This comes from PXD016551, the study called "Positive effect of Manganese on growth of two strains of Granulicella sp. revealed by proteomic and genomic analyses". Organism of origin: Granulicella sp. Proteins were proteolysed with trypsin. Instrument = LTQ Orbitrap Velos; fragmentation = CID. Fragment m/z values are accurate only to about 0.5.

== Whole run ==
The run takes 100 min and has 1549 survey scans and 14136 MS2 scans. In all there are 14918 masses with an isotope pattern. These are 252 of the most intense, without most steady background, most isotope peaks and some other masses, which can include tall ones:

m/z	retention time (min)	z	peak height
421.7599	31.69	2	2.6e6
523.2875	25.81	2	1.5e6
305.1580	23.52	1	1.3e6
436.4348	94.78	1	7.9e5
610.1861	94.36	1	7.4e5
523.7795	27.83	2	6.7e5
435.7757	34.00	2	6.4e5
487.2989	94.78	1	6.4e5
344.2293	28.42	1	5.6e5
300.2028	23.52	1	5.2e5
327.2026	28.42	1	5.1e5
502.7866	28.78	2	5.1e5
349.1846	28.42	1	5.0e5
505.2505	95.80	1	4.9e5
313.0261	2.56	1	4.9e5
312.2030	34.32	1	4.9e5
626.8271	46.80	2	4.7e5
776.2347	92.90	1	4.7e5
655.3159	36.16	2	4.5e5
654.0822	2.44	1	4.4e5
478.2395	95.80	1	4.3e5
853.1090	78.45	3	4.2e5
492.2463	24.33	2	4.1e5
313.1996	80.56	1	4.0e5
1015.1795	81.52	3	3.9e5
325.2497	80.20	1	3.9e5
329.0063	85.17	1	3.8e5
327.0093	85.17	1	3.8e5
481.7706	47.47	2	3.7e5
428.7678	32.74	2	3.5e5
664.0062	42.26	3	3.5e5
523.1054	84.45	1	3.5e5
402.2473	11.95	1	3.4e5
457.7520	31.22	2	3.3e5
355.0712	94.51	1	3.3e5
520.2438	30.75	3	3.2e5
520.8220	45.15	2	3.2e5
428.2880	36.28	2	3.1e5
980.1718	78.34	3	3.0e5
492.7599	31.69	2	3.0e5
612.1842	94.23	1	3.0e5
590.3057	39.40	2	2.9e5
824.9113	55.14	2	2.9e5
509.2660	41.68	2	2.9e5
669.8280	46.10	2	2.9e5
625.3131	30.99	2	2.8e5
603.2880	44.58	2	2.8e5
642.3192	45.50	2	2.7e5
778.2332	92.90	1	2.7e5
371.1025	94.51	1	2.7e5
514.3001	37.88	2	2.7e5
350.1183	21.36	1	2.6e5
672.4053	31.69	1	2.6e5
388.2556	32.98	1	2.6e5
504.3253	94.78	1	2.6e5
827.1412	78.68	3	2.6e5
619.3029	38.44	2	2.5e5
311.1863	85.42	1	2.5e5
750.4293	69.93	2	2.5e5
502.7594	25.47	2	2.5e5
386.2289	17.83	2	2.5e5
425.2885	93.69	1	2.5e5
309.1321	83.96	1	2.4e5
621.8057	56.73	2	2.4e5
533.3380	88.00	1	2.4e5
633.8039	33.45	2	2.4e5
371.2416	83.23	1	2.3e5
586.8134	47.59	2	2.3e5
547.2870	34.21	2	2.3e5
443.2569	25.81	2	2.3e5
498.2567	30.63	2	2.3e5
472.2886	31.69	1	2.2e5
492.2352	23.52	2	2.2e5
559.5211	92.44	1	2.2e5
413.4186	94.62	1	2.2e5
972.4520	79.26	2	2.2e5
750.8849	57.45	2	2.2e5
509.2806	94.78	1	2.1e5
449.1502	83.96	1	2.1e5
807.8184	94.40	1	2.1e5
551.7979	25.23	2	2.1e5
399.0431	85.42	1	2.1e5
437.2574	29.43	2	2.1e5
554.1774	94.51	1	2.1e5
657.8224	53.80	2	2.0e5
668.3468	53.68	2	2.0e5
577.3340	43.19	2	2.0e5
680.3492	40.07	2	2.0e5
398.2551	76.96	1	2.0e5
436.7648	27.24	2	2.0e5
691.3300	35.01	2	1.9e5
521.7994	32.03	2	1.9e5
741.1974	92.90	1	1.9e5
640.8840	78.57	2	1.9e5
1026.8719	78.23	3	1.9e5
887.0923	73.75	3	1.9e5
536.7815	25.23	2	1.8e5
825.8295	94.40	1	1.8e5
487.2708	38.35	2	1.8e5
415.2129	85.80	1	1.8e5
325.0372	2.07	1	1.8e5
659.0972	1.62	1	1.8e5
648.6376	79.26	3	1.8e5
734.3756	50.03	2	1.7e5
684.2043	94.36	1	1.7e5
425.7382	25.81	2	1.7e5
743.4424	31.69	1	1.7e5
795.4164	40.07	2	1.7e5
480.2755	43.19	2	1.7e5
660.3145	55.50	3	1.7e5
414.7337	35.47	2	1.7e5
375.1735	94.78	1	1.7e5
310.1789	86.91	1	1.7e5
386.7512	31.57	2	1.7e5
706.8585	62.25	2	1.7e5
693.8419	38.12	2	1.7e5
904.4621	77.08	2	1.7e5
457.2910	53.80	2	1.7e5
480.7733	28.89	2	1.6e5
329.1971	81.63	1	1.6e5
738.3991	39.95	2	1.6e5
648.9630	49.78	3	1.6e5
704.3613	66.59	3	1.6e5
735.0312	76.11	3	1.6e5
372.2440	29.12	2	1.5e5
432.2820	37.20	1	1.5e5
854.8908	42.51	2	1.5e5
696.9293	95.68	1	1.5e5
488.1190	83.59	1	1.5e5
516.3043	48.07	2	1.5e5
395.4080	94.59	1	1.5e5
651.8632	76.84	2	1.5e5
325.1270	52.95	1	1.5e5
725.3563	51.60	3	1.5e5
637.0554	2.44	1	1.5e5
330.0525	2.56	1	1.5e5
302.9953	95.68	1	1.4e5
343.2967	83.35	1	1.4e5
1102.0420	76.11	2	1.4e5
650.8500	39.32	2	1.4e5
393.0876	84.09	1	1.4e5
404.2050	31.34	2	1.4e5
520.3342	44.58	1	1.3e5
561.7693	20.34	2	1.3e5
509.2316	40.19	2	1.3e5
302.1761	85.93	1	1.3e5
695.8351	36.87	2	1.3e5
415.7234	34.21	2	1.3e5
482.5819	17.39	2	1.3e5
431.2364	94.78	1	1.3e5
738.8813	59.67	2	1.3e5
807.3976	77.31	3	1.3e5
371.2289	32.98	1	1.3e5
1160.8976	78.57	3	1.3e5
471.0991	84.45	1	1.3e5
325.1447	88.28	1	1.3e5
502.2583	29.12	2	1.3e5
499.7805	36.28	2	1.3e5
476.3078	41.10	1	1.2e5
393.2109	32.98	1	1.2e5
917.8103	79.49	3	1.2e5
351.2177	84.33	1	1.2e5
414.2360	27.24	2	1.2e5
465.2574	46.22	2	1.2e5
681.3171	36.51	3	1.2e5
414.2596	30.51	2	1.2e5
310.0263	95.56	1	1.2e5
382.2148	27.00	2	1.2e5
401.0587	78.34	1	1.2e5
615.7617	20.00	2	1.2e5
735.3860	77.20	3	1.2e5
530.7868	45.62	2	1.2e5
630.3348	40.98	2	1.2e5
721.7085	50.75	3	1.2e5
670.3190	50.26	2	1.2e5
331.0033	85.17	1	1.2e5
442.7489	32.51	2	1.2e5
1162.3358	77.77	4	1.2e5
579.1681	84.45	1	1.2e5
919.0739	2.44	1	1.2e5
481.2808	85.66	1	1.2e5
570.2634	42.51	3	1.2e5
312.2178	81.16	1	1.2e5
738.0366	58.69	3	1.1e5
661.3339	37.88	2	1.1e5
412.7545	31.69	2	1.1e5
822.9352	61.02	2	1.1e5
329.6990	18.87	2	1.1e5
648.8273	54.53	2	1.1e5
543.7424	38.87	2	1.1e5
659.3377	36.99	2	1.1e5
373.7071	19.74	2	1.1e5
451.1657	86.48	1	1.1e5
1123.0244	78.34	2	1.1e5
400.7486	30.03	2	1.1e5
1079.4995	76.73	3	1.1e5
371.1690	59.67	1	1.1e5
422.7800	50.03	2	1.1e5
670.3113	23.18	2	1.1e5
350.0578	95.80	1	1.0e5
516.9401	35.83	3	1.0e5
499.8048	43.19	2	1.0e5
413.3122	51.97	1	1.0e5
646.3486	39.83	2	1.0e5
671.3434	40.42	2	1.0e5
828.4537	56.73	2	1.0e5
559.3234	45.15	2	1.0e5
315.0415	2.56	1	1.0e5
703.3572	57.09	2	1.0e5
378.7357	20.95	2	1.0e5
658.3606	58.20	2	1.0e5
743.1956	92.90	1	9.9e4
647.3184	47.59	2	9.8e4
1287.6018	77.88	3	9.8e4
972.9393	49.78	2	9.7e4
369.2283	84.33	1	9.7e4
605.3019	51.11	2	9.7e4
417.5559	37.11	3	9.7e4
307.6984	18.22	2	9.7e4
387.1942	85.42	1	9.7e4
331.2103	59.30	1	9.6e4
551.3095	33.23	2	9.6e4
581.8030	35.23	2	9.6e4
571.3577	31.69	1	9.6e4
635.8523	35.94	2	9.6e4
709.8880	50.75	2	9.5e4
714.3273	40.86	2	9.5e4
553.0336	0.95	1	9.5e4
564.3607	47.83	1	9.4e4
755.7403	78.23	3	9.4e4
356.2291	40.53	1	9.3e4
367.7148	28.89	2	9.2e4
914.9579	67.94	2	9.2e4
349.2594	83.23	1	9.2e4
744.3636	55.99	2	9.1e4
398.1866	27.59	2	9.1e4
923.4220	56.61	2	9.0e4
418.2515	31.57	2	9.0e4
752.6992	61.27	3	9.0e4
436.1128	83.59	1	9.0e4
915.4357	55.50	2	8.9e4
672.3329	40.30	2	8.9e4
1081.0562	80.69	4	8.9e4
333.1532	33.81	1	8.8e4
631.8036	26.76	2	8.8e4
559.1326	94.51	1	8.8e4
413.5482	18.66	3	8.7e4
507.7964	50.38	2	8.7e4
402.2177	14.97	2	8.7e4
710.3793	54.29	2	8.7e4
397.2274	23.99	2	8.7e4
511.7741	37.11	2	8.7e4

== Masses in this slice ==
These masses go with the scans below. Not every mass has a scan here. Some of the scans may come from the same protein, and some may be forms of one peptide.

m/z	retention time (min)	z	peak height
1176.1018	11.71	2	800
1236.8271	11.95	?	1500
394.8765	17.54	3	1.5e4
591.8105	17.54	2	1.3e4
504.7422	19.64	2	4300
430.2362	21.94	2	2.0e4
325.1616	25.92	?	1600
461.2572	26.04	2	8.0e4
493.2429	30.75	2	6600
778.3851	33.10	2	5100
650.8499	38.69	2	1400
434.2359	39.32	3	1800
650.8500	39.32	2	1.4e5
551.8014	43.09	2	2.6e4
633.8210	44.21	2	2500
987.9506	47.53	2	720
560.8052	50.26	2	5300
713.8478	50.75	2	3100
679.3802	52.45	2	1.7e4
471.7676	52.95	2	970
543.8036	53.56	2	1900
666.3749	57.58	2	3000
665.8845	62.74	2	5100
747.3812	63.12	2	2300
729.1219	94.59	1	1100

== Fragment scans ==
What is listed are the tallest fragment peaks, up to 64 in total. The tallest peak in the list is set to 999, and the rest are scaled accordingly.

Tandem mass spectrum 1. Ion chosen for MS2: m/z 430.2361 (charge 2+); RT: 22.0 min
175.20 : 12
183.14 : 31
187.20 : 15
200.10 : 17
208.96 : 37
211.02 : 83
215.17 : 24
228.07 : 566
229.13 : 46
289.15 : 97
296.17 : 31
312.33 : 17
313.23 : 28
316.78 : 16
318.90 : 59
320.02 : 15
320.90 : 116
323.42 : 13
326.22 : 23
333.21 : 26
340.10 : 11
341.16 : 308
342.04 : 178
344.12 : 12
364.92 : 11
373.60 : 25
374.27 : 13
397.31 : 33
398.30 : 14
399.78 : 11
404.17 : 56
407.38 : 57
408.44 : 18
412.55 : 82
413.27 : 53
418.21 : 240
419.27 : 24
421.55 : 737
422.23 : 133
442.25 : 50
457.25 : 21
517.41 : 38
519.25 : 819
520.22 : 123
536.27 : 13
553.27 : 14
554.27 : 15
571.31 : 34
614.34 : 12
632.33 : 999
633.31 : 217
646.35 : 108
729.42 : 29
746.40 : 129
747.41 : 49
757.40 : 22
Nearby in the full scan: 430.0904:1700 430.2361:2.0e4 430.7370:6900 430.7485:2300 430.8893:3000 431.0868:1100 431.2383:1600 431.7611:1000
Fragment assignments: 289.15 = y2 +NR, 418.21 = y3 +E, 519.25 = y4 +T, 632.33 = y5 +I, 746.40 = y6 +N, 228.07 = b2 +IN, 341.16 = b3 +I, 442.25 = b4 +T, 571.31 = b5 +E, 729.42 = y6-NH3, 211.02 = b2-NH3, 313.23 = a3, 421.55 = p-H2O++, 419.27 = y3 13C, 520.22 = y4 13C, 633.31 = y5 13C, 747.41 = y6 13C
Call: INITENR
Confidence: 0.95
Protein: Glucose-6-phosphate isomerase (pgi, A0A4Q0SZV3, Granulicella sibirica)

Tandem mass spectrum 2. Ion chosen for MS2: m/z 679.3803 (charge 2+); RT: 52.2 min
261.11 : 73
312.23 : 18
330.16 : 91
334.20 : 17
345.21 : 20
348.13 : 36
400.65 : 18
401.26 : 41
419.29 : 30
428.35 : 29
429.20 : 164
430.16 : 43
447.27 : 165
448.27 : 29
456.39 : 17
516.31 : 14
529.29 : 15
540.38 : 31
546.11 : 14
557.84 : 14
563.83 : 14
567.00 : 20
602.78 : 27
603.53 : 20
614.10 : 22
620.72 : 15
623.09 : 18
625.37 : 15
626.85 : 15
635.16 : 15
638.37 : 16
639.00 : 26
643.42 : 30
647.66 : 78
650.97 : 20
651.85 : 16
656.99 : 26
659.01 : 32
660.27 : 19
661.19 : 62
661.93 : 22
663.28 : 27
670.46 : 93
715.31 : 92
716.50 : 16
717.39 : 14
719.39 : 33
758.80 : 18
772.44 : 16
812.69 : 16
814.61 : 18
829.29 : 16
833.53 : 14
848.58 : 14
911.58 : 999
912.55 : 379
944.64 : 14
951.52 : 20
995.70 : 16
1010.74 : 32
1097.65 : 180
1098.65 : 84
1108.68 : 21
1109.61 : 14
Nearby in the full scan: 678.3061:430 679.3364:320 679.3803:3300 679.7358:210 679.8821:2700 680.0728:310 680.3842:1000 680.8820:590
Fragment assignments: 345.21 = y3 +IGR, 715.31 = y7, 911.58 = y9 +PV, 1010.74 = y10 +V, 1097.65 = y11 +S, 261.11 = b2 +IM(+15.99), 348.13 = b3 +S, 447.27 = b4 +V, 643.42 = b6 +PV, 540.38 = y11-H2O++, 330.16 = b3-H2O, 429.20 = b4-H2O, 1108.68 = b11-H2O, 419.29 = a4, 670.46 = p-H2O++, 430.16 = b4-H2O 13C, 448.27 = b4 13C, 716.50 = y7 13C, 912.55 = y9 13C, 1098.65 = y11 13C, 1109.61 = b11-H2O 13C
Call: IM(+15.99)SVPVGEALIGR
Confidence: 0.99
Protein: ATP synthase subunit alpha (atpA, A0A7W7Z9Q5, Granulicella aggregans)

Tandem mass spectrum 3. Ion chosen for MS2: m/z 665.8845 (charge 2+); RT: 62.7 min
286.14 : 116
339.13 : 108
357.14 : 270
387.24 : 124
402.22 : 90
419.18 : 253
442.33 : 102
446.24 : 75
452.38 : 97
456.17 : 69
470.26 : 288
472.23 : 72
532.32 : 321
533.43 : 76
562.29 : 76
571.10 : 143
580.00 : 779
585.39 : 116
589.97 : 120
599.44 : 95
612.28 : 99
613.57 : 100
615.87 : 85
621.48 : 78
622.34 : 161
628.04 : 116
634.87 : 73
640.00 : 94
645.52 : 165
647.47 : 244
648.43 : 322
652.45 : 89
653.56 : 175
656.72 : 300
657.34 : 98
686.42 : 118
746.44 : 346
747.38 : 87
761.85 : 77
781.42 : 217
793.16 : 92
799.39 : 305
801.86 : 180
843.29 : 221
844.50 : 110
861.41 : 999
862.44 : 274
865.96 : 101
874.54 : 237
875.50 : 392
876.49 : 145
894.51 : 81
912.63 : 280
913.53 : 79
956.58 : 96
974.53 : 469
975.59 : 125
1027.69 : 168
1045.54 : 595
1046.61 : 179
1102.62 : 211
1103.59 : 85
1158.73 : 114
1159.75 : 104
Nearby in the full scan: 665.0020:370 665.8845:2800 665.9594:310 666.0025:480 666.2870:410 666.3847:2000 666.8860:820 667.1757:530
Fragment assignments: 419.18 = y4, 532.32 = y5 +I, 746.44 = y7 +TI, 861.41 = y8 +D, 974.53 = y9 +L, 1045.54 = y10 +A, 1158.73 = y11 +I, 580.00 = y11++, 286.14 = b3 +TAI, 357.14 = b4 +A, 470.26 = b5 +L, 585.39 = b6 +D, 686.42 = b7 +T, 799.39 = b8 +I, 912.63 = b9 +I, 339.13 = b4-H2O, 781.42 = b8-H2O, 894.51 = b9-H2O, 442.33 = a5, 656.72 = p-H2O++, 533.43 = y5 13C, 747.38 = y7 13C, 862.44 = y8 13C, 913.53 = b9 13C, 975.59 = y9 13C, 1046.61 = y10 13C, 1159.75 = y11 13C
Call: TAIALDTIINSAK
Confidence: 0.99
Protein: ATP synthase subunit alpha (atpA, A0A7W7Z9Q5, Granulicella aggregans)

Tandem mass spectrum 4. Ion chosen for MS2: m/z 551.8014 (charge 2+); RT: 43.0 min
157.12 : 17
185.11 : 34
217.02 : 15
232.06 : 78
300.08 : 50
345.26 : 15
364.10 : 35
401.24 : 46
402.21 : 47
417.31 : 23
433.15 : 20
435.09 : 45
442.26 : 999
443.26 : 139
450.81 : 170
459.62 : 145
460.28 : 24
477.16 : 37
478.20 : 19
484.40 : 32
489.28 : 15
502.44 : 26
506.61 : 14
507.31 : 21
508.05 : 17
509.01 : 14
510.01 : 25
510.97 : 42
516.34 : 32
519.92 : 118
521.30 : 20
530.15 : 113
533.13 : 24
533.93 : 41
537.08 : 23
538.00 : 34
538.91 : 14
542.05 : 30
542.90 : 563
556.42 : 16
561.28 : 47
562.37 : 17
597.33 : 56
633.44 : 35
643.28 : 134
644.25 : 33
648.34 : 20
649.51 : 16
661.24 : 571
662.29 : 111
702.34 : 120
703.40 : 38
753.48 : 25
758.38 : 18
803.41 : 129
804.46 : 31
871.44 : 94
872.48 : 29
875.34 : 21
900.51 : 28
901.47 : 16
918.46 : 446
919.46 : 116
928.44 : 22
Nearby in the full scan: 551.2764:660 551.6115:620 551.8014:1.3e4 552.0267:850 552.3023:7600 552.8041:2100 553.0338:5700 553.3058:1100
Fragment assignments: 232.06 = y2 +GR, 442.26 = y4 +PI, 702.34 = y6 +M(+15.99)I, 803.41 = y7 +T, 402.21 = y7++, 918.46 = y8 +D, 459.62 = y8++, 516.34 = y9++ +I, 185.11 = b2 +AI, 300.08 = b3 +D, 401.24 = b4 +T, 661.24 = b6 +M(+15.99)I, 758.38 = b7 +P, 871.44 = b8 +I, 928.44 = b9 +G, 450.81 = y8-H2O++, 530.15 = b5-H2O, 643.28 = b6-H2O, 542.90 = p-H2O++, 443.26 = y4 13C, 644.25 = b6-H2O 13C, 662.29 = b6 13C, 703.40 = y6 13C, 804.46 = y7 13C, 872.48 = b8 13C, 919.46 = y8 13C
Call: AIDTM(+15.99)IPIGR
Confidence: 0.99
Protein: ATP synthase subunit alpha (atpA, A0A7W7Z9Q5, Granulicella aggregans)

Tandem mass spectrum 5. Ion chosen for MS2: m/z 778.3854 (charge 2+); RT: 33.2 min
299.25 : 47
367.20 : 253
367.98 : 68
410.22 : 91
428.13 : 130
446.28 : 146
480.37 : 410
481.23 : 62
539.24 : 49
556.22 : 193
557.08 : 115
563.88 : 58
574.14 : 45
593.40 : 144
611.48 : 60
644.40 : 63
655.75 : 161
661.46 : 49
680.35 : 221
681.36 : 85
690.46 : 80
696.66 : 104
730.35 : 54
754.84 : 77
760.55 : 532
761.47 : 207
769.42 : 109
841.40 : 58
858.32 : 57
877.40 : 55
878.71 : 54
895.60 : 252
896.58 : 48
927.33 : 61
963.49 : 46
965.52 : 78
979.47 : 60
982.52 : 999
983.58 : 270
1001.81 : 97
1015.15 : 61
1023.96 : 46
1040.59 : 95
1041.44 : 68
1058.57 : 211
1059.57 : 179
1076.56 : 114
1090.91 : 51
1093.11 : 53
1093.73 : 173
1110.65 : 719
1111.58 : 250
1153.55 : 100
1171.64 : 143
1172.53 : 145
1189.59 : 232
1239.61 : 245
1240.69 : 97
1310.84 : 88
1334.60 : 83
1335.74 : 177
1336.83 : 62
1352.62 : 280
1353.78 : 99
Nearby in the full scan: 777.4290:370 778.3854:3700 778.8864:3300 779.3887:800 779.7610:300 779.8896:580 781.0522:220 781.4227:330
Fragment assignments: 367.20 = y3 +YGK, 480.37 = y4 +L, 593.40 = y5 +I, 680.35 = y6 +S, 895.60 = y8 +NT, 982.52 = y9 +S, 1110.65 = y10 +Q, 1239.61 = y11 +E, 446.28 = b5, 574.14 = b6 +Q, 661.46 = b7 +S, 963.49 = b10 +NTS, 1076.56 = b11 +I, 1189.59 = b12 +L, 1352.62 = b13 +Y, 965.52 = y9-NH3, 690.46 = y13-H2O++, 299.25 = b4-H2O, 428.13 = b5-H2O, 556.22 = b6-H2O, 644.40 = b7-NH3, 858.32 = b9-H2O, 1058.57 = b11-H2O, 1171.64 = b12-H2O, 1172.53 = b12-NH3, 1334.60 = b13-H2O, 769.42 = p-H2O++, 481.23 = y4 13C, 681.36 = y6 13C, 896.58 = y8 13C, 983.58 = y9 13C, 1059.57 = b11-H2O 13C, 1111.58 = y10 13C, 1240.69 = y11 13C, 1353.78 = b13 13C
Call: TGSAEQSNTSILYGK
Confidence: 0.99
Protein: a variant or close relative of Maltokinase (HDF16_001308, A0A7W7ZBA7, Granulicella aggregans)

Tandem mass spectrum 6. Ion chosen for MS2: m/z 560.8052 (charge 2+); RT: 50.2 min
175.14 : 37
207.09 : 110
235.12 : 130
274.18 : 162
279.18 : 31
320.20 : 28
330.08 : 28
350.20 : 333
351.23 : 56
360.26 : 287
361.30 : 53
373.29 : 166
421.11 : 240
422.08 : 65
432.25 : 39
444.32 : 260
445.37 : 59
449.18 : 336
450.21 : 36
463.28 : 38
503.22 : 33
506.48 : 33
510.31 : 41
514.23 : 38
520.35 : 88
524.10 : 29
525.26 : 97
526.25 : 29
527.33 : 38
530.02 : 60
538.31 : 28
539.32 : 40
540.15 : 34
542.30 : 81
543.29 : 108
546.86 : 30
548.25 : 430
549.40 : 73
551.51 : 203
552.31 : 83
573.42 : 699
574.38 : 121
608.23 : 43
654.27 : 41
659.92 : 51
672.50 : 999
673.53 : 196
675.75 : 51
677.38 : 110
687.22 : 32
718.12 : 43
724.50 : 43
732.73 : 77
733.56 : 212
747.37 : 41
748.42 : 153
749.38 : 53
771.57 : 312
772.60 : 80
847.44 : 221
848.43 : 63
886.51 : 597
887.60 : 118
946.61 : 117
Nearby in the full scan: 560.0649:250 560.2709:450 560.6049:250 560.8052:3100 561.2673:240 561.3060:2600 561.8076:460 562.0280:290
Fragment assignments: 175.14 = y1 +R, 274.18 = y2 +V, 373.29 = y3 +V, 444.32 = y4 +A, 573.42 = y5 +E, 672.50 = y6 +V, 771.57 = y7 +V, 886.51 = y8 +D, 525.26 = y9++ +Y, 235.12 = b2 +AY, 350.20 = b3 +D, 449.18 = b4 +V, 548.25 = b5 +V, 677.38 = b6 +E, 748.42 = b7 +A, 847.44 = b8 +V, 946.61 = b9 +V, 207.09 = a2, 520.35 = a5, 351.23 = b3 13C, 445.37 = y4 13C, 450.21 = b4 13C, 549.40 = b5 13C, 574.38 = y5 13C, 673.53 = y6 13C, 749.38 = b7 13C, 772.60 = y7 13C, 848.43 = b8 13C, 887.60 = y8 13C
Call: AYDVVEAVVR
Confidence: 0.99
Protein: Dissimilatory sulfite reductase (GRAN_4053, A0A4Q0SZJ8, Granulicella sibirica)

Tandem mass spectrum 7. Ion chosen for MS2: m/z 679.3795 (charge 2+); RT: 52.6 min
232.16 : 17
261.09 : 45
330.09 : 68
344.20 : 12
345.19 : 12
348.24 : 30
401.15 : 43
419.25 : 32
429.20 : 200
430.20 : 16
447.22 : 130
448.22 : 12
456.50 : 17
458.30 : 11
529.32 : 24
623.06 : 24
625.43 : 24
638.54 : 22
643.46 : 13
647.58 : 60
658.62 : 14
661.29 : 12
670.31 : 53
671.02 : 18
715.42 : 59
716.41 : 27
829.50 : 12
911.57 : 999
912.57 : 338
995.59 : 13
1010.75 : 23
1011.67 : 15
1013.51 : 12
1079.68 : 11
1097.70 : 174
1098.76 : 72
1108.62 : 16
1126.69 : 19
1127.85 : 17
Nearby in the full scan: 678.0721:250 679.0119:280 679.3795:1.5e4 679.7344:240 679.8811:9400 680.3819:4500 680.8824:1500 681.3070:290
Same precursor as scan 2 and at about the same time. The peaks in common include scan 2's b2, b3, b4, y7, y9, y10 and y11.
Fragment assignments: 232.16 = y2 +GR, 458.30 = y4 +LI, 529.32 = y5 +A, 715.42 = y7 +GE, 911.57 = y9 +PV, 1010.75 = y10 +V, 1097.70 = y11 +S, 623.06 = y12++ +M(+15.99), 261.09 = b2 +IM(+15.99), 348.24 = b3 +S, 447.22 = b4 +V, 1126.69 = b11, 330.09 = b3-H2O, 429.20 = b4-H2O, 625.43 = b6-H2O, 995.59 = b10-H2O, 1108.62 = b11-H2O, 419.25 = a4, 670.31 = p-H2O++, 430.20 = b4-H2O 13C, 448.22 = b4 13C, 716.41 = y7 13C, 912.57 = y9 13C, 1011.67 = y10 13C, 1098.76 = y11 13C
Call: IM(+15.99)SVPVGEALIGR
Confidence: 0.99
Protein: ATP synthase subunit alpha (atpA, A0A7W7Z9Q5, Granulicella aggregans)

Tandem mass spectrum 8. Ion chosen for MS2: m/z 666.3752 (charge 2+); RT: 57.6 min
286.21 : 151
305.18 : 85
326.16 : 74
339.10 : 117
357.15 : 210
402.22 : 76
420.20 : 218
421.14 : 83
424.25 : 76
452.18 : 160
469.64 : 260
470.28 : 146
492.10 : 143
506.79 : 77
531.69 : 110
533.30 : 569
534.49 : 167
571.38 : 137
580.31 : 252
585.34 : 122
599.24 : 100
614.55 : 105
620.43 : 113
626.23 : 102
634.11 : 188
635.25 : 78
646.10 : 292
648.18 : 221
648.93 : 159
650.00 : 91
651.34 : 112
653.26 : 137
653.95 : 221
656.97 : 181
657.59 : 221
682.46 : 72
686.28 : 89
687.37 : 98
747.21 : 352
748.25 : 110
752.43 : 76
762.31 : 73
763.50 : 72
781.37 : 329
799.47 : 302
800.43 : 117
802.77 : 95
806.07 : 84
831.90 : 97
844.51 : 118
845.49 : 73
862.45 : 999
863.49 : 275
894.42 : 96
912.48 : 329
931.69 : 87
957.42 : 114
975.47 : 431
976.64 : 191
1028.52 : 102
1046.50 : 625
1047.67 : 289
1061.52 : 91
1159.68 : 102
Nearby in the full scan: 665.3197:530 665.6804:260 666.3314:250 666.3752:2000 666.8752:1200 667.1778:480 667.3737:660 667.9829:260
Relative to scan 3, the neutral mass is about 0.98 Da heavier. Recurring here: scan 3's b3, b4, b5, b6, b7, b8, b9 and y11++.
Fragment assignments: 305.18 = y3 +SAK, 420.20 = y4 +N(+0.98), 533.30 = y5 +I, 747.21 = y7 +TI, 862.45 = y8 +D, 975.47 = y9 +L, 1046.50 = y10 +A, 1159.68 = y11 +I, 580.31 = y11++, 286.21 = b3 +TAI, 357.15 = b4 +A, 470.28 = b5 +L, 585.34 = b6 +D, 686.28 = b7 +T, 799.47 = b8 +I, 912.48 = b9 +I, 402.22 = y4-H2O, 957.42 = y9-H2O, 1028.52 = y10-H2O, 339.10 = b4-H2O, 452.18 = b5-H2O, 781.37 = b8-H2O, 894.42 = b9-H2O, 657.59 = p-H2O++, 421.14 = y4 13C, 534.49 = y5 13C, 748.25 = y7 13C, 800.43 = b8 13C, 863.49 = y8 13C, 976.64 = y9 13C, 1047.67 = y10 13C
Call: TAIALDTIIN(+0.98)SAK
Confidence: 0.98
Protein: ATP synthase subunit alpha (atpA, A0A7W7Z9Q5, Granulicella aggregans)

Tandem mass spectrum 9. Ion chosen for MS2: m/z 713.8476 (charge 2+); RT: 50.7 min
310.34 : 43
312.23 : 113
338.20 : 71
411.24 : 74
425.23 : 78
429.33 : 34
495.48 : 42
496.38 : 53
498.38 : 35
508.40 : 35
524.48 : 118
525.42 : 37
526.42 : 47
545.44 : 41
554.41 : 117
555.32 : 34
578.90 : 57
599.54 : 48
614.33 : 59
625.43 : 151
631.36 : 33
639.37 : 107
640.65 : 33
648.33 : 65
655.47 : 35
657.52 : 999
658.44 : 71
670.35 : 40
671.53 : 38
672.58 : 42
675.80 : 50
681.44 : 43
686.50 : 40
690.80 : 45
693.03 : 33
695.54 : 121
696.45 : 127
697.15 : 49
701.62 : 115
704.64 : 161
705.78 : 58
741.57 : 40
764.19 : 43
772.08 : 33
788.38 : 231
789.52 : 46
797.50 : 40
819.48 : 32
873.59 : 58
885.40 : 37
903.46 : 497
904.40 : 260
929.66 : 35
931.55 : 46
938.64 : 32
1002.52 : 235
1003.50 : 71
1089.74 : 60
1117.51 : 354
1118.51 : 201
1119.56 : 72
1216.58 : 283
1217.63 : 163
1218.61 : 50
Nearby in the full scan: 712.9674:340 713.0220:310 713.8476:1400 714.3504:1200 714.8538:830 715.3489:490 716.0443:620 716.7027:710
Fragment assignments: 338.20 = y2 +YR, 554.41 = y4 +SE, 625.43 = y5 +A, 788.38 = y6 +Y, 903.46 = y7 +D, 1002.52 = y8 +V, 1117.51 = y9 +D, 1216.58 = y10 +V, 657.52 = y11++ +P, 310.34 = b3 +LPV, 425.23 = b4 +D, 524.48 = b5 +V, 639.37 = b6 +D, 873.59 = b8 +YA, 885.40 = y7-H2O, 496.38 = a5, 704.64 = p-H2O++, 525.42 = b5 13C, 555.32 = y4 13C, 789.52 = y6 13C, 904.40 = y7 13C, 1003.50 = y8 13C, 1118.51 = y9 13C, 1217.63 = y10 13C
Call: LPVDVDYASEYR
Confidence: 0.99
Protein: Glutamine--fructose-6-phosphate aminotransferase [isomerizing] (glmS, A0A4Q0STS5, Granulicella sibirica)

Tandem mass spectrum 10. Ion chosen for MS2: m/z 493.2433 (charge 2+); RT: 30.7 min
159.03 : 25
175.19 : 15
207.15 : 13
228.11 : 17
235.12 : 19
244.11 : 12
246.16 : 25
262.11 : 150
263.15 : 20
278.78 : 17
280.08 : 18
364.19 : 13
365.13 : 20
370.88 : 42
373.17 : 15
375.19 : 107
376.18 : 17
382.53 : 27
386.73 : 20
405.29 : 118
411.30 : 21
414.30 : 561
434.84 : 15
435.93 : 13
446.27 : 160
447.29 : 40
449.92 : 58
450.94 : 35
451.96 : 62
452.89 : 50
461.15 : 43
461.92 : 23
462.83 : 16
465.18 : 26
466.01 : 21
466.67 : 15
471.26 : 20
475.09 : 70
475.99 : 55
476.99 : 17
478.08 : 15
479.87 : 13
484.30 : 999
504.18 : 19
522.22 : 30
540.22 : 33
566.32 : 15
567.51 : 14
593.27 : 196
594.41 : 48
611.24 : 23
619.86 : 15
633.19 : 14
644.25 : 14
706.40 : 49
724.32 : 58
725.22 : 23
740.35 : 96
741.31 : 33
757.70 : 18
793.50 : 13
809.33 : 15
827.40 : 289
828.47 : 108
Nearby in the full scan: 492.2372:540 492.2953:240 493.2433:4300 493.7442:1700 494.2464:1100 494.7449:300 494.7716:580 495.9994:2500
Fragment assignments: 262.11 = y2 +SR, 375.19 = y3 +L, 446.27 = y4 +A, 593.27 = y5 +M(+15.99), 740.35 = y6 +F, 827.40 = y7 +S, 414.30 = y7++, 159.03 = b2 +SA, 246.16 = b3 +S, 540.22 = b5 +FM(+15.99), 611.24 = b6 +A, 724.32 = b7 +L, 405.29 = y7-H2O++, 522.22 = b5-H2O, 706.40 = b7-H2O, 365.13 = a4, 484.30 = p-H2O++, 376.18 = y3 13C, 447.29 = y4 13C, 594.41 = y5 13C, 725.22 = b7 13C, 741.31 = y6 13C, 828.47 = y7 13C
Call: SASFM(+15.99)ALSR
Confidence: 0.99
Protein: Transketolase (HDF16_003974, A0A7W8E550, Granulicella aggregans)

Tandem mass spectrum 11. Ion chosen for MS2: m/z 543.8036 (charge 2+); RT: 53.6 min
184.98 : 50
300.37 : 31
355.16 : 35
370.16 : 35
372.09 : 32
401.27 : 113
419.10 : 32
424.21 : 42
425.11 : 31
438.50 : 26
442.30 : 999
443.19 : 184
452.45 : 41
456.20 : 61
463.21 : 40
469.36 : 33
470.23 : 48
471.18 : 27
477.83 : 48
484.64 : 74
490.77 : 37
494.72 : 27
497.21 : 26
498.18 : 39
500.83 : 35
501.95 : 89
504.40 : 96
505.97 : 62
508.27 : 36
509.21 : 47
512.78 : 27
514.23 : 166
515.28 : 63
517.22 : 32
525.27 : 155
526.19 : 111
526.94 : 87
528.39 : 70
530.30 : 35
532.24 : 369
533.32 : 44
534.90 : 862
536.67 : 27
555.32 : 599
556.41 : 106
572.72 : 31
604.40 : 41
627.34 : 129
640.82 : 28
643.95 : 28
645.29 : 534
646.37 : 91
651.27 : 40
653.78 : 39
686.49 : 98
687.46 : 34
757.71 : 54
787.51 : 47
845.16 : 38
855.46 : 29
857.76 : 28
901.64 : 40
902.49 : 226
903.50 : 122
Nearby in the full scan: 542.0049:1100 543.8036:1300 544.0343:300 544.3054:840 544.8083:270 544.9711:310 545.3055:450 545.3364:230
Relative to scan 4, this peptide measures about 16.00 Da lighter. Shared peaks include scan 4's b4 and y4. Moved by the same mass: that scan's b6 to 645.29, b8 to 855.46, y6 to 686.49, y7 to 787.51, y8 to 902.49.
Fragment assignments: 442.30 = y4, 555.32 = y5 +I, 686.49 = y6 +M, 787.51 = y7 +T, 902.49 = y8 +D, 401.27 = b4, 532.24 = b5 +M, 645.29 = b6 +I, 855.46 = b8 +PI, 514.23 = b5-H2O, 627.34 = b6-H2O, 534.90 = p-H2O++, 443.19 = y4 13C, 515.28 = b5-H2O 13C, 533.32 = b5 13C, 556.41 = y5 13C, 646.37 = b6 13C, 687.46 = y6 13C, 903.50 = y8 13C
Call: AIDTMIPIGR
Confidence: 0.99
Protein: ATP synthase subunit alpha (atpA, A0A7W7Z9Q5, Granulicella aggregans)

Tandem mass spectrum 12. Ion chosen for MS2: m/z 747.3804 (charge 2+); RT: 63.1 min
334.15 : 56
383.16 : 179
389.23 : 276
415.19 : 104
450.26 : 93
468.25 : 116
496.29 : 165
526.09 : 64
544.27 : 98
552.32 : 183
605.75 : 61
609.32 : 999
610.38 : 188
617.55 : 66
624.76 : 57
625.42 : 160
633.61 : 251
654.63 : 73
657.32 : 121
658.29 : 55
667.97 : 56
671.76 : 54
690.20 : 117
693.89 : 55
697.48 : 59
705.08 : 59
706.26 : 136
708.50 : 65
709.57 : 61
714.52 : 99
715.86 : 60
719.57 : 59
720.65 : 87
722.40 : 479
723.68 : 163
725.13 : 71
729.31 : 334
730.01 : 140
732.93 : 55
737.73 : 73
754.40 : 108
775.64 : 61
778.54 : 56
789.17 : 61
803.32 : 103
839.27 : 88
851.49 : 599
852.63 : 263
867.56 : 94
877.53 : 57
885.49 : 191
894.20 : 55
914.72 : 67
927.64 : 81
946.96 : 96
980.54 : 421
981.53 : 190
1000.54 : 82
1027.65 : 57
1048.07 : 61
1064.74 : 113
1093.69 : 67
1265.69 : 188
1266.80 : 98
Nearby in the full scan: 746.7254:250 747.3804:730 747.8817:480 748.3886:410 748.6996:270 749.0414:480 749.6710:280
Fragment assignments: 389.23 = y3 +TLR, 552.32 = y4 +Y, 609.32 = y5 +G, 722.40 = y6 +I, 851.49 = y7 +E, 980.54 = y8 +E, 1093.69 = y9 +L, 1265.69 = y11 +N(+0.98)G, 633.61 = y11++, 885.49 = b8, 383.16 = b4-H2O, 496.29 = b5-H2O, 754.40 = b7-H2O, 610.38 = y5 13C, 852.63 = y7 13C, 981.53 = y8 13C, 1266.80 = y11 13C
Call: EVN(+0.98)GLEEIGYTLR
Confidence: 0.95
Protein: Dissimilatory sulfite reductase (GRAN_4053, A0A4Q0SZJ8, Granulicella sibirica)

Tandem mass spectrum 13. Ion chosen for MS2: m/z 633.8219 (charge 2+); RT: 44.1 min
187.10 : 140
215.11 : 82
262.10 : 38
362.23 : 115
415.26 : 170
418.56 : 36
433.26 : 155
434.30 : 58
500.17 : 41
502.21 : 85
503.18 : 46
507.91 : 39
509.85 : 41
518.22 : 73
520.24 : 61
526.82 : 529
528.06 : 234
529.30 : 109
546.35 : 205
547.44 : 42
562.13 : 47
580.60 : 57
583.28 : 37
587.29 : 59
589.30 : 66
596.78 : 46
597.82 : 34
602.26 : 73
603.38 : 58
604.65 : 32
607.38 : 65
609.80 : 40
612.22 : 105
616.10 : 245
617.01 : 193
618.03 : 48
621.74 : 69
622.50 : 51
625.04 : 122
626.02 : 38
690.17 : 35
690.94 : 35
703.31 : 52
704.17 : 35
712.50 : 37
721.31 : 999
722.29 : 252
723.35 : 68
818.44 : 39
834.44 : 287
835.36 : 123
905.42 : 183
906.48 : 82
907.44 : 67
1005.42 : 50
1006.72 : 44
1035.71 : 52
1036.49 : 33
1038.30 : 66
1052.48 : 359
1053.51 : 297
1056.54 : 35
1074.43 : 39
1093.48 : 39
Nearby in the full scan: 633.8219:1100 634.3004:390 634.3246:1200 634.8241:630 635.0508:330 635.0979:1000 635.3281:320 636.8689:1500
Fragment assignments: 262.10 = y2 +SR, 520.24 = y4 +EE, 721.31 = y6 +SN, 834.44 = y7 +I, 905.42 = y8 +A, 1052.48 = y9 +F, 526.82 = y9++, 583.28 = y10++ +I, 215.11 = b2 +TI, 362.23 = b3 +F, 433.26 = b4 +A, 546.35 = b5 +I, 1005.42 = b9, 502.21 = y4-H2O, 703.31 = y6-H2O, 415.26 = b4-H2O, 1074.43 = b10-H2O, 187.10 = a2, 625.04 = p-H2O++, 434.30 = b4 13C, 547.44 = b5 13C, 722.29 = y6 13C, 835.36 = y7 13C, 906.48 = y8 13C, 1053.51 = y9 13C
Call: TIFAISNEESR
Confidence: 0.99
Protein: Beta sliding clamp (HDF16_002914, A0A7W7ZE33, Granulicella aggregans)

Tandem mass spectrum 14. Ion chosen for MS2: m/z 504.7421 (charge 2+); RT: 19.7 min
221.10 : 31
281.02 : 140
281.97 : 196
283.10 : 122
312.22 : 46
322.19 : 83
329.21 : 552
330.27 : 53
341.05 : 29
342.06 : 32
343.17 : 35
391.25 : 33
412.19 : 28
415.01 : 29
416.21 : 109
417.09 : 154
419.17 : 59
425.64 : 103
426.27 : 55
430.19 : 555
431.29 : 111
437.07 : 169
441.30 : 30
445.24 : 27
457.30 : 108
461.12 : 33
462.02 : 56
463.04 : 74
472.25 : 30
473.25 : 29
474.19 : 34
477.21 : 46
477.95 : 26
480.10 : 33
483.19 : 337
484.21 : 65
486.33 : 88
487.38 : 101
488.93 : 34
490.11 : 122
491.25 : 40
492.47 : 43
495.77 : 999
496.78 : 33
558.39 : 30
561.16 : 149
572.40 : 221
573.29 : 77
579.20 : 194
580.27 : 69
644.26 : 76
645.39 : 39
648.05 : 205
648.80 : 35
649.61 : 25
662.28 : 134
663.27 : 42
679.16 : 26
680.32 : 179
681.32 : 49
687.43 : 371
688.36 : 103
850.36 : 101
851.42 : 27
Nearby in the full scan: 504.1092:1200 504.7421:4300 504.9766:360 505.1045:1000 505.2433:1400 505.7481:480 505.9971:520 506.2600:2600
Fragment assignments: 329.21 = y3 +PGR, 430.19 = y4 +T, 572.40 = y6 +AA, 687.43 = y7 +D, 850.36 = y8 +Y, 425.64 = y8++, 322.19 = b3 +TGY, 437.07 = b4 +D, 579.20 = b6 +AA, 680.32 = b7 +T, 312.22 = y3-NH3, 412.19 = y4-H2O, 419.17 = b4-H2O, 490.11 = b5-H2O, 561.16 = b6-H2O, 662.28 = b7-H2O, 495.77 = p-H2O++, 431.29 = y4 13C, 491.25 = b5-H2O 13C, 573.29 = y6 13C, 580.27 = b6 13C, 663.27 = b7-H2O 13C, 681.32 = b7 13C, 688.36 = y7 13C, 851.42 = y8 13C
Call: TGYDAATPGR
Confidence: 0.95
Protein: tagatose-bisphosphate aldolase (GRAN_0111, A0A4Q0T5F3, Granulicella sibirica)

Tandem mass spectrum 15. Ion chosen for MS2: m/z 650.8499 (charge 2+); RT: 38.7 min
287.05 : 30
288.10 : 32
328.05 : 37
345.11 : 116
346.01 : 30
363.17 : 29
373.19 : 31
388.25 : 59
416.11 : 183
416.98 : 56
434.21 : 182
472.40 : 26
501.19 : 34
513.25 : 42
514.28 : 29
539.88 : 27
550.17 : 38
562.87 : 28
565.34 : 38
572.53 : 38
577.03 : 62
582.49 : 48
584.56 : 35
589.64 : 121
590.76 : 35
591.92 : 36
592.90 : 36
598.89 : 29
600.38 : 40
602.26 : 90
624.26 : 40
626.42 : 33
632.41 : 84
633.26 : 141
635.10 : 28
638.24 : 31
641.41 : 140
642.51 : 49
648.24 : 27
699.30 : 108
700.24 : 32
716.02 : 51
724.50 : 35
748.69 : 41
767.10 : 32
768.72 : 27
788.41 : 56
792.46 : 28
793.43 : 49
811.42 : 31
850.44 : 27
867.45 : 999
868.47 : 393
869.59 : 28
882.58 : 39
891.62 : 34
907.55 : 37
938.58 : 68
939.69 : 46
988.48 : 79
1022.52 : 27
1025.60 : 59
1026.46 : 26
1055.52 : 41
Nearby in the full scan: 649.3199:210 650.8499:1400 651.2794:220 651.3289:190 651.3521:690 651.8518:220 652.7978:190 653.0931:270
Fragment assignments: 867.45 = y8, 938.58 = y9 +A, 1025.60 = y10 +S, 363.17 = b4, 434.21 = b5 +A, 373.19 = y3-NH3, 850.44 = y8-NH3, 345.11 = b4-H2O, 416.11 = b5-H2O, 1022.52 = b11-NH3, 602.26 = b7 or y5, 699.30 = b8 or y6, 416.98 = b5-H2O 13C, 868.47 = y8 13C, 939.69 = y9 13C, 1026.46 = y10 13C
Call: FGASAPAPLVQDK
Confidence: 0.99
Protein: a variant or close relative of Transketolase (HDF16_003974, A0A7W8E550, Granulicella aggregans)

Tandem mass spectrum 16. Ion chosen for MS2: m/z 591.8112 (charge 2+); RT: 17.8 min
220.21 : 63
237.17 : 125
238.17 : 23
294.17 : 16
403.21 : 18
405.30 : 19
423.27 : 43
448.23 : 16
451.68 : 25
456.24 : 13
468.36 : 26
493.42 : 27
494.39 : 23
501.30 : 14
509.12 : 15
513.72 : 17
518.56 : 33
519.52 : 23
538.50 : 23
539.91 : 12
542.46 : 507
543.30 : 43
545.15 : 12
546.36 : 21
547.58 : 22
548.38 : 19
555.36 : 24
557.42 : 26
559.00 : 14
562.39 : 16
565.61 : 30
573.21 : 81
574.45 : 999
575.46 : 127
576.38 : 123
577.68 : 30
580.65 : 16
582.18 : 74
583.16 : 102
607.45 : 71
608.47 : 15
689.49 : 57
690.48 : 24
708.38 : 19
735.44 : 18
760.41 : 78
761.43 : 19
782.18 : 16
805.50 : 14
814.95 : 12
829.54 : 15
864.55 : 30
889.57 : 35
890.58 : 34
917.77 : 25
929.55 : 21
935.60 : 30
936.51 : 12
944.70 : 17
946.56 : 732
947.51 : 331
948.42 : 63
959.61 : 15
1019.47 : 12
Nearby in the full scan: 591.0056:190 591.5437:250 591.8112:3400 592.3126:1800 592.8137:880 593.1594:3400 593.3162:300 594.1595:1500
Fragment assignments: 576.38 = y6, 689.49 = y7 +L, 760.41 = y8 +A, 889.57 = y9 +E, 946.56 = y10 +G, 542.46 = y11++ +H, 237.17 = b2 +VH, 423.27 = b4 +GE, 607.45 = b6 +AL, 864.55 = b9 +GAE, 935.60 = b10 +A, 929.55 = y10-NH3, 220.21 = b2-NH3, 583.16 = p-H2O++, 608.47 = b6 13C, 690.48 = y7 13C, 761.43 = y8 13C, 936.51 = b10 13C, 947.51 = y10 13C
Call: VHGEALGAEATK
Confidence: 0.99
Protein: Transketolase (HDF16_003974, A0A7W8E550, Granulicella aggregans)

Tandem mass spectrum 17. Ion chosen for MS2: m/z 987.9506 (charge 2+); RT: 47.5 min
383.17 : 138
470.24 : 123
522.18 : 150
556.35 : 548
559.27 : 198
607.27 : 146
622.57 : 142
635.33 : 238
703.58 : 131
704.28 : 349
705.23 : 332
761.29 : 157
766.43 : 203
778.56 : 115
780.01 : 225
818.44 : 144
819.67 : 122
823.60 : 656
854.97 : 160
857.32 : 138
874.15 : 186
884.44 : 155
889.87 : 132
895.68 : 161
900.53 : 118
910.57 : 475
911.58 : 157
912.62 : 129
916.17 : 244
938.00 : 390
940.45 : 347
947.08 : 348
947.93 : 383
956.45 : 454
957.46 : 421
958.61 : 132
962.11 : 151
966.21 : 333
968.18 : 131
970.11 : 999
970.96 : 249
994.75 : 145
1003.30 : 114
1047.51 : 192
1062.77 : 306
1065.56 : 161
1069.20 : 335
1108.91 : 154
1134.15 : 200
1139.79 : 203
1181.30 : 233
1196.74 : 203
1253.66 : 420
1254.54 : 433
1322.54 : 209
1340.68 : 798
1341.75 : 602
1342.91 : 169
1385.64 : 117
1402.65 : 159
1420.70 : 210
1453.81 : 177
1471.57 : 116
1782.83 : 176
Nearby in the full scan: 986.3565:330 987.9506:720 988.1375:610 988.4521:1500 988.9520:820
Fragment assignments: 556.35 = y4, 766.43 = y6 +PL, 823.60 = y7 +G, 910.57 = y8 +S, 1196.74 = y12, 1253.66 = y13 +G, 1340.68 = y14 +S, 1453.81 = y15 +L, 916.17 = y18++ +M(+15.99)ET, 522.18 = b5, 635.33 = b6 +L, 1065.56 = b12, 704.28 = b7-H2O, 761.29 = b8-H2O, 818.44 = b9-H2O, 1047.51 = b12-H2O, 1782.83 = b19-H2O, 607.27 = a6, 911.58 = y8 13C, 1341.75 = y14 13C
Call: GSM(+15.99)ETLSGGGTASGPLSFM(+15.99)R
Confidence: 0.99
Protein: Vitamin B12-dependent ribonucleotide reductase (HDF16_000076, A0A7W7Z918, Granulicella aggregans)

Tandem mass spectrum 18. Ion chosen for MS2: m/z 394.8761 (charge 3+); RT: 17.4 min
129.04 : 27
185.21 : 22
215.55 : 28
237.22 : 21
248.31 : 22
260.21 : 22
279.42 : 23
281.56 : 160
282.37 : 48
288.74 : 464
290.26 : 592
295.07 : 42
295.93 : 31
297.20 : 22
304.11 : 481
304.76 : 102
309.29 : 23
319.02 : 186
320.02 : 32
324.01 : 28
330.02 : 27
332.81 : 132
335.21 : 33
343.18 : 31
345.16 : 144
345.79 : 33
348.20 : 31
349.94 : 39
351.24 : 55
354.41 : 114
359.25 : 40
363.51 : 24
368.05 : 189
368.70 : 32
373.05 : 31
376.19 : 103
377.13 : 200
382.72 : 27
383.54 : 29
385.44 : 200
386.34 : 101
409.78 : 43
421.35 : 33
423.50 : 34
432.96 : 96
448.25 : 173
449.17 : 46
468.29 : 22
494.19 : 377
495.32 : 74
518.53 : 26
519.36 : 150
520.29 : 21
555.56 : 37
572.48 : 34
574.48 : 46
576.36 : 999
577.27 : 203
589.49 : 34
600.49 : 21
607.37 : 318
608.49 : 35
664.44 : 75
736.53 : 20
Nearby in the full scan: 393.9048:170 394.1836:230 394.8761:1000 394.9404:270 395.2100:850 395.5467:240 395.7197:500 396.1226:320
Same neutral mass as scan 16, at another charge and at about the same time. The peaks in common include scan 16's b2, b6 and y6.
Fragment assignments: 448.25 = y4, 519.36 = y5 +A, 576.36 = y6 +G, 288.74 = y6++, 345.16 = y7++ +L, 237.22 = b2 +VH, 494.19 = b5 +GEA, 607.37 = b6 +L, 304.11 = b6++, 664.44 = b7 +G, 332.81 = b7++, 368.05 = b8++ +A, 432.96 = b9++ +E, 468.29 = b10++ +A, 449.17 = y4 13C, 495.32 = b5 13C, 520.29 = y5 13C, 577.27 = y6 13C, 608.49 = b6 13C
Call: VHGEALGAEATK
Confidence: 0.99
Protein: Transketolase (HDF16_003974, A0A7W8E550, Granulicella aggregans)

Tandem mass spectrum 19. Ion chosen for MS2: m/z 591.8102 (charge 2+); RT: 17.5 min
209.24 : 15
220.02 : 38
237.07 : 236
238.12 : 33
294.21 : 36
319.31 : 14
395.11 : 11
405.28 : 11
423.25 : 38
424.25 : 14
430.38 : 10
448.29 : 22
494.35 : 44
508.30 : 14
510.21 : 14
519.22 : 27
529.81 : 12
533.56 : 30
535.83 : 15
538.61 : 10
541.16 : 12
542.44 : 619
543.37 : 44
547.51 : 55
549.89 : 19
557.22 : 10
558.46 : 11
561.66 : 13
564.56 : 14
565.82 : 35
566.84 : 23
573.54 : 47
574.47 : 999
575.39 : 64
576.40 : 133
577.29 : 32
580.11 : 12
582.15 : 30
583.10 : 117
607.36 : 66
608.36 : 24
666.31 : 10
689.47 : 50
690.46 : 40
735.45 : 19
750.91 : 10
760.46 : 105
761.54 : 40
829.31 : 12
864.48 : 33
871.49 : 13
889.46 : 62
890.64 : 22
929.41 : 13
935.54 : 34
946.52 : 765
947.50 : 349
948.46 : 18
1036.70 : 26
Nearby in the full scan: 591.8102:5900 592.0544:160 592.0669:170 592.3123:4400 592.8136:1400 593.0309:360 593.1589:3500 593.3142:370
Same neutral mass as scan 18, at another charge and at about the same time. The peaks in common include scan 18's b2, b5, b6, y4, y5 and y6.
Fragment assignments: 448.29 = y4, 519.22 = y5 +A, 576.40 = y6 +G, 689.47 = y7 +L, 760.46 = y8 +A, 889.46 = y9 +E, 946.52 = y10 +G, 542.44 = y11++ +H, 237.07 = b2 +VH, 294.21 = b3 +G, 423.25 = b4 +E, 494.35 = b5 +A, 607.36 = b6 +L, 735.45 = b8 +GA, 864.48 = b9 +E, 935.54 = b10 +A, 1036.70 = b11 +T, 583.10 = p-H2O++, 424.25 = b4 13C, 577.29 = y6 13C, 608.36 = b6 13C, 761.54 = y8 13C, 890.64 = y9 13C, 947.50 = y10 13C
Call: VHGEALGAEATK
Confidence: 0.99
Protein: Transketolase (HDF16_003974, A0A7W8E550, Granulicella aggregans)

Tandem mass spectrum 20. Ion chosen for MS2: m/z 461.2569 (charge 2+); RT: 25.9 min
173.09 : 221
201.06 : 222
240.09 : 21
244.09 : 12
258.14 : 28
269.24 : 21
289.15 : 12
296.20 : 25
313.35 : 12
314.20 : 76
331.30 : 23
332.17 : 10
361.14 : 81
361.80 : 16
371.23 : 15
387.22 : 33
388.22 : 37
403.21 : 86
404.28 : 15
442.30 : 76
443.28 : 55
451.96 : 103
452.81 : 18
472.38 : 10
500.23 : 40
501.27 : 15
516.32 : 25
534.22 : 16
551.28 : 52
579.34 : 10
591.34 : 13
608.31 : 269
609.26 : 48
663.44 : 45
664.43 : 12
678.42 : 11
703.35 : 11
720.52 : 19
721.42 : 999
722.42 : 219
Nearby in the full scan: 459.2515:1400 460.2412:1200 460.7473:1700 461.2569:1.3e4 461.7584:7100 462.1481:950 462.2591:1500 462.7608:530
Fragment assignments: 331.30 = y3 +SPK, 388.22 = y4 +G, 551.28 = y5 +Y, 608.31 = y6 +G, 721.42 = y7 +I, 361.14 = y7++, 201.06 = b2 +TV, 296.20 = b3-H2O, 516.32 = b5-H2O, 173.09 = a2, 451.96 = p-H2O++, 609.26 = y6 13C, 722.42 = y7 13C
Call: TVIGYGSPK
Confidence: 0.99
Protein: Transketolase (HDF16_003974, A0A7W8E550, Granulicella aggregans)

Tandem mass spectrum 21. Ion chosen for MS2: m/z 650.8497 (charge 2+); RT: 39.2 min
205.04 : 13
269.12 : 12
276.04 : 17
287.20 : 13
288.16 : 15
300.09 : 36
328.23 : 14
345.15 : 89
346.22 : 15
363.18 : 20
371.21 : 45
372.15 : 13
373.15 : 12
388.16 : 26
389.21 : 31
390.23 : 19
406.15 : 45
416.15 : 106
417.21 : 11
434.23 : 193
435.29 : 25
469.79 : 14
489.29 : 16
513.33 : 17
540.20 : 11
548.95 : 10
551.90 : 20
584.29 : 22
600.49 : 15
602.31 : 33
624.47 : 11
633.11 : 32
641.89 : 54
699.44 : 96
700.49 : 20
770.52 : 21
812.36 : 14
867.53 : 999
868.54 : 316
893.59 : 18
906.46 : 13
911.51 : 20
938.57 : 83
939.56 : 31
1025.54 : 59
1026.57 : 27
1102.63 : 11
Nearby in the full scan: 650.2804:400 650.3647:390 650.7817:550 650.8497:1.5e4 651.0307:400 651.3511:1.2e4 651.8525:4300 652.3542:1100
The same precursor as scan 15 and at about the same time. Recurring here: that scan's b4, b5, y8, y9 and y10.
Fragment assignments: 489.29 = y4, 699.44 = y6 +PL, 770.52 = y7 +A, 867.53 = y8 +P, 938.57 = y9 +A, 1025.54 = y10 +S, 363.18 = b4, 434.23 = b5 +A, 911.51 = b10, 345.15 = b4-H2O, 416.15 = b5-H2O, 406.15 = a5, 641.89 = p-H2O++, 417.21 = b5-H2O 13C, 435.29 = b5 13C, 700.49 = y6 13C, 868.54 = y8 13C, 939.56 = y9 13C, 1026.57 = y10 13C
Call: FGASAPAPLVQDK
Confidence: 0.99
Protein: a variant or close relative of Transketolase (HDF16_003974, A0A7W8E550, Granulicella aggregans)

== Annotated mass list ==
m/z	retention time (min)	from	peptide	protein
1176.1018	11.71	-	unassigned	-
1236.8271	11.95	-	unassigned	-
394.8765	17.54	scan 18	VHGEALGAEATK	Transketolase (A0A7W8E550)
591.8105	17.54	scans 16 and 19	VHGEALGAEATK	Transketolase (A0A7W8E550)
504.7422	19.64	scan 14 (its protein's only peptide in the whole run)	TGYDAATPGR	tagatose-bisphosphate aldolase (A0A4Q0T5F3) (rests on one peptide)
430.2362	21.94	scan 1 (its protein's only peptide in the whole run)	INITENR	pgi (rests on one peptide)
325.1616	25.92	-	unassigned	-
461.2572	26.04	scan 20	TVIGYGSPK	Transketolase (A0A7W8E550)
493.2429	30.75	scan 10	SASFM(+15.99)ALSR	Transketolase (A0A7W8E550)
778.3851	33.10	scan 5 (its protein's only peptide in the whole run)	TGSAEQSNTSILYGK	a variant or close relative of Maltokinase (A0A7W7ZBA7) (rests on one peptide)
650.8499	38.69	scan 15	FGASAPAPLVQDK	a variant or close relative of Transketolase (A0A7W8E550)
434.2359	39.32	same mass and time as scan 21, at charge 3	FGASAPAPLVQDK	a variant or close relative of Transketolase (A0A7W8E550)
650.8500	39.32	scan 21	FGASAPAPLVQDK	a variant or close relative of Transketolase (A0A7W8E550)
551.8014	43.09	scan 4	AIDTM(+15.99)IPIGR	atpA
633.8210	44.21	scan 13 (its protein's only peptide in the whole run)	TIFAISNEESR	Beta sliding clamp (A0A7W7ZE33) (rests on one peptide)
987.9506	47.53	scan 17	GSM(+15.99)ETLSGGGTASGPLSFM(+15.99)R	Vitamin B12-dependent ribonucleotide reductase (A0A7W7Z918)
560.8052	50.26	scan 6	AYDVVEAVVR	Dissimilatory sulfite reductase (A0A4Q0SZJ8)
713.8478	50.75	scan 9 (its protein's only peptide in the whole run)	LPVDVDYASEYR	glmS (rests on one peptide)
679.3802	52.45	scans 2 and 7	IM(+15.99)SVPVGEALIGR	atpA
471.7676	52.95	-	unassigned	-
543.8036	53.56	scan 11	AIDTMIPIGR	atpA
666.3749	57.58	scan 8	TAIALDTIIN(+0.98)SAK	atpA
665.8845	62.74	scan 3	TAIALDTIINSAK	atpA
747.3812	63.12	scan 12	EVN(+0.98)GLEEIGYTLR	Dissimilatory sulfite reductase (A0A4Q0SZJ8)
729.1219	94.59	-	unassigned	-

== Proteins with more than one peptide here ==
- Scans 2, 3, 4, 7, 8 and 11: 3 peptides of ATP synthase subunit alpha (atpA, A0A7W7Z9Q5, Granulicella aggregans). These scans cover residues 95-107, 153-162 and 177-189 of its 516 residues.
- Scans 6 and 12: 2 peptides of Dissimilatory sulfite reductase (GRAN_4053, A0A4Q0SZJ8, Granulicella sibirica). These scans cover residues 226-238 and 262-271 of its 577 residues.
- Scans 10, 15, 16, 18, 19, 20 and 21: 4 peptides of Transketolase (HDF16_003974, A0A7W8E550, Granulicella aggregans) or of its close relatives.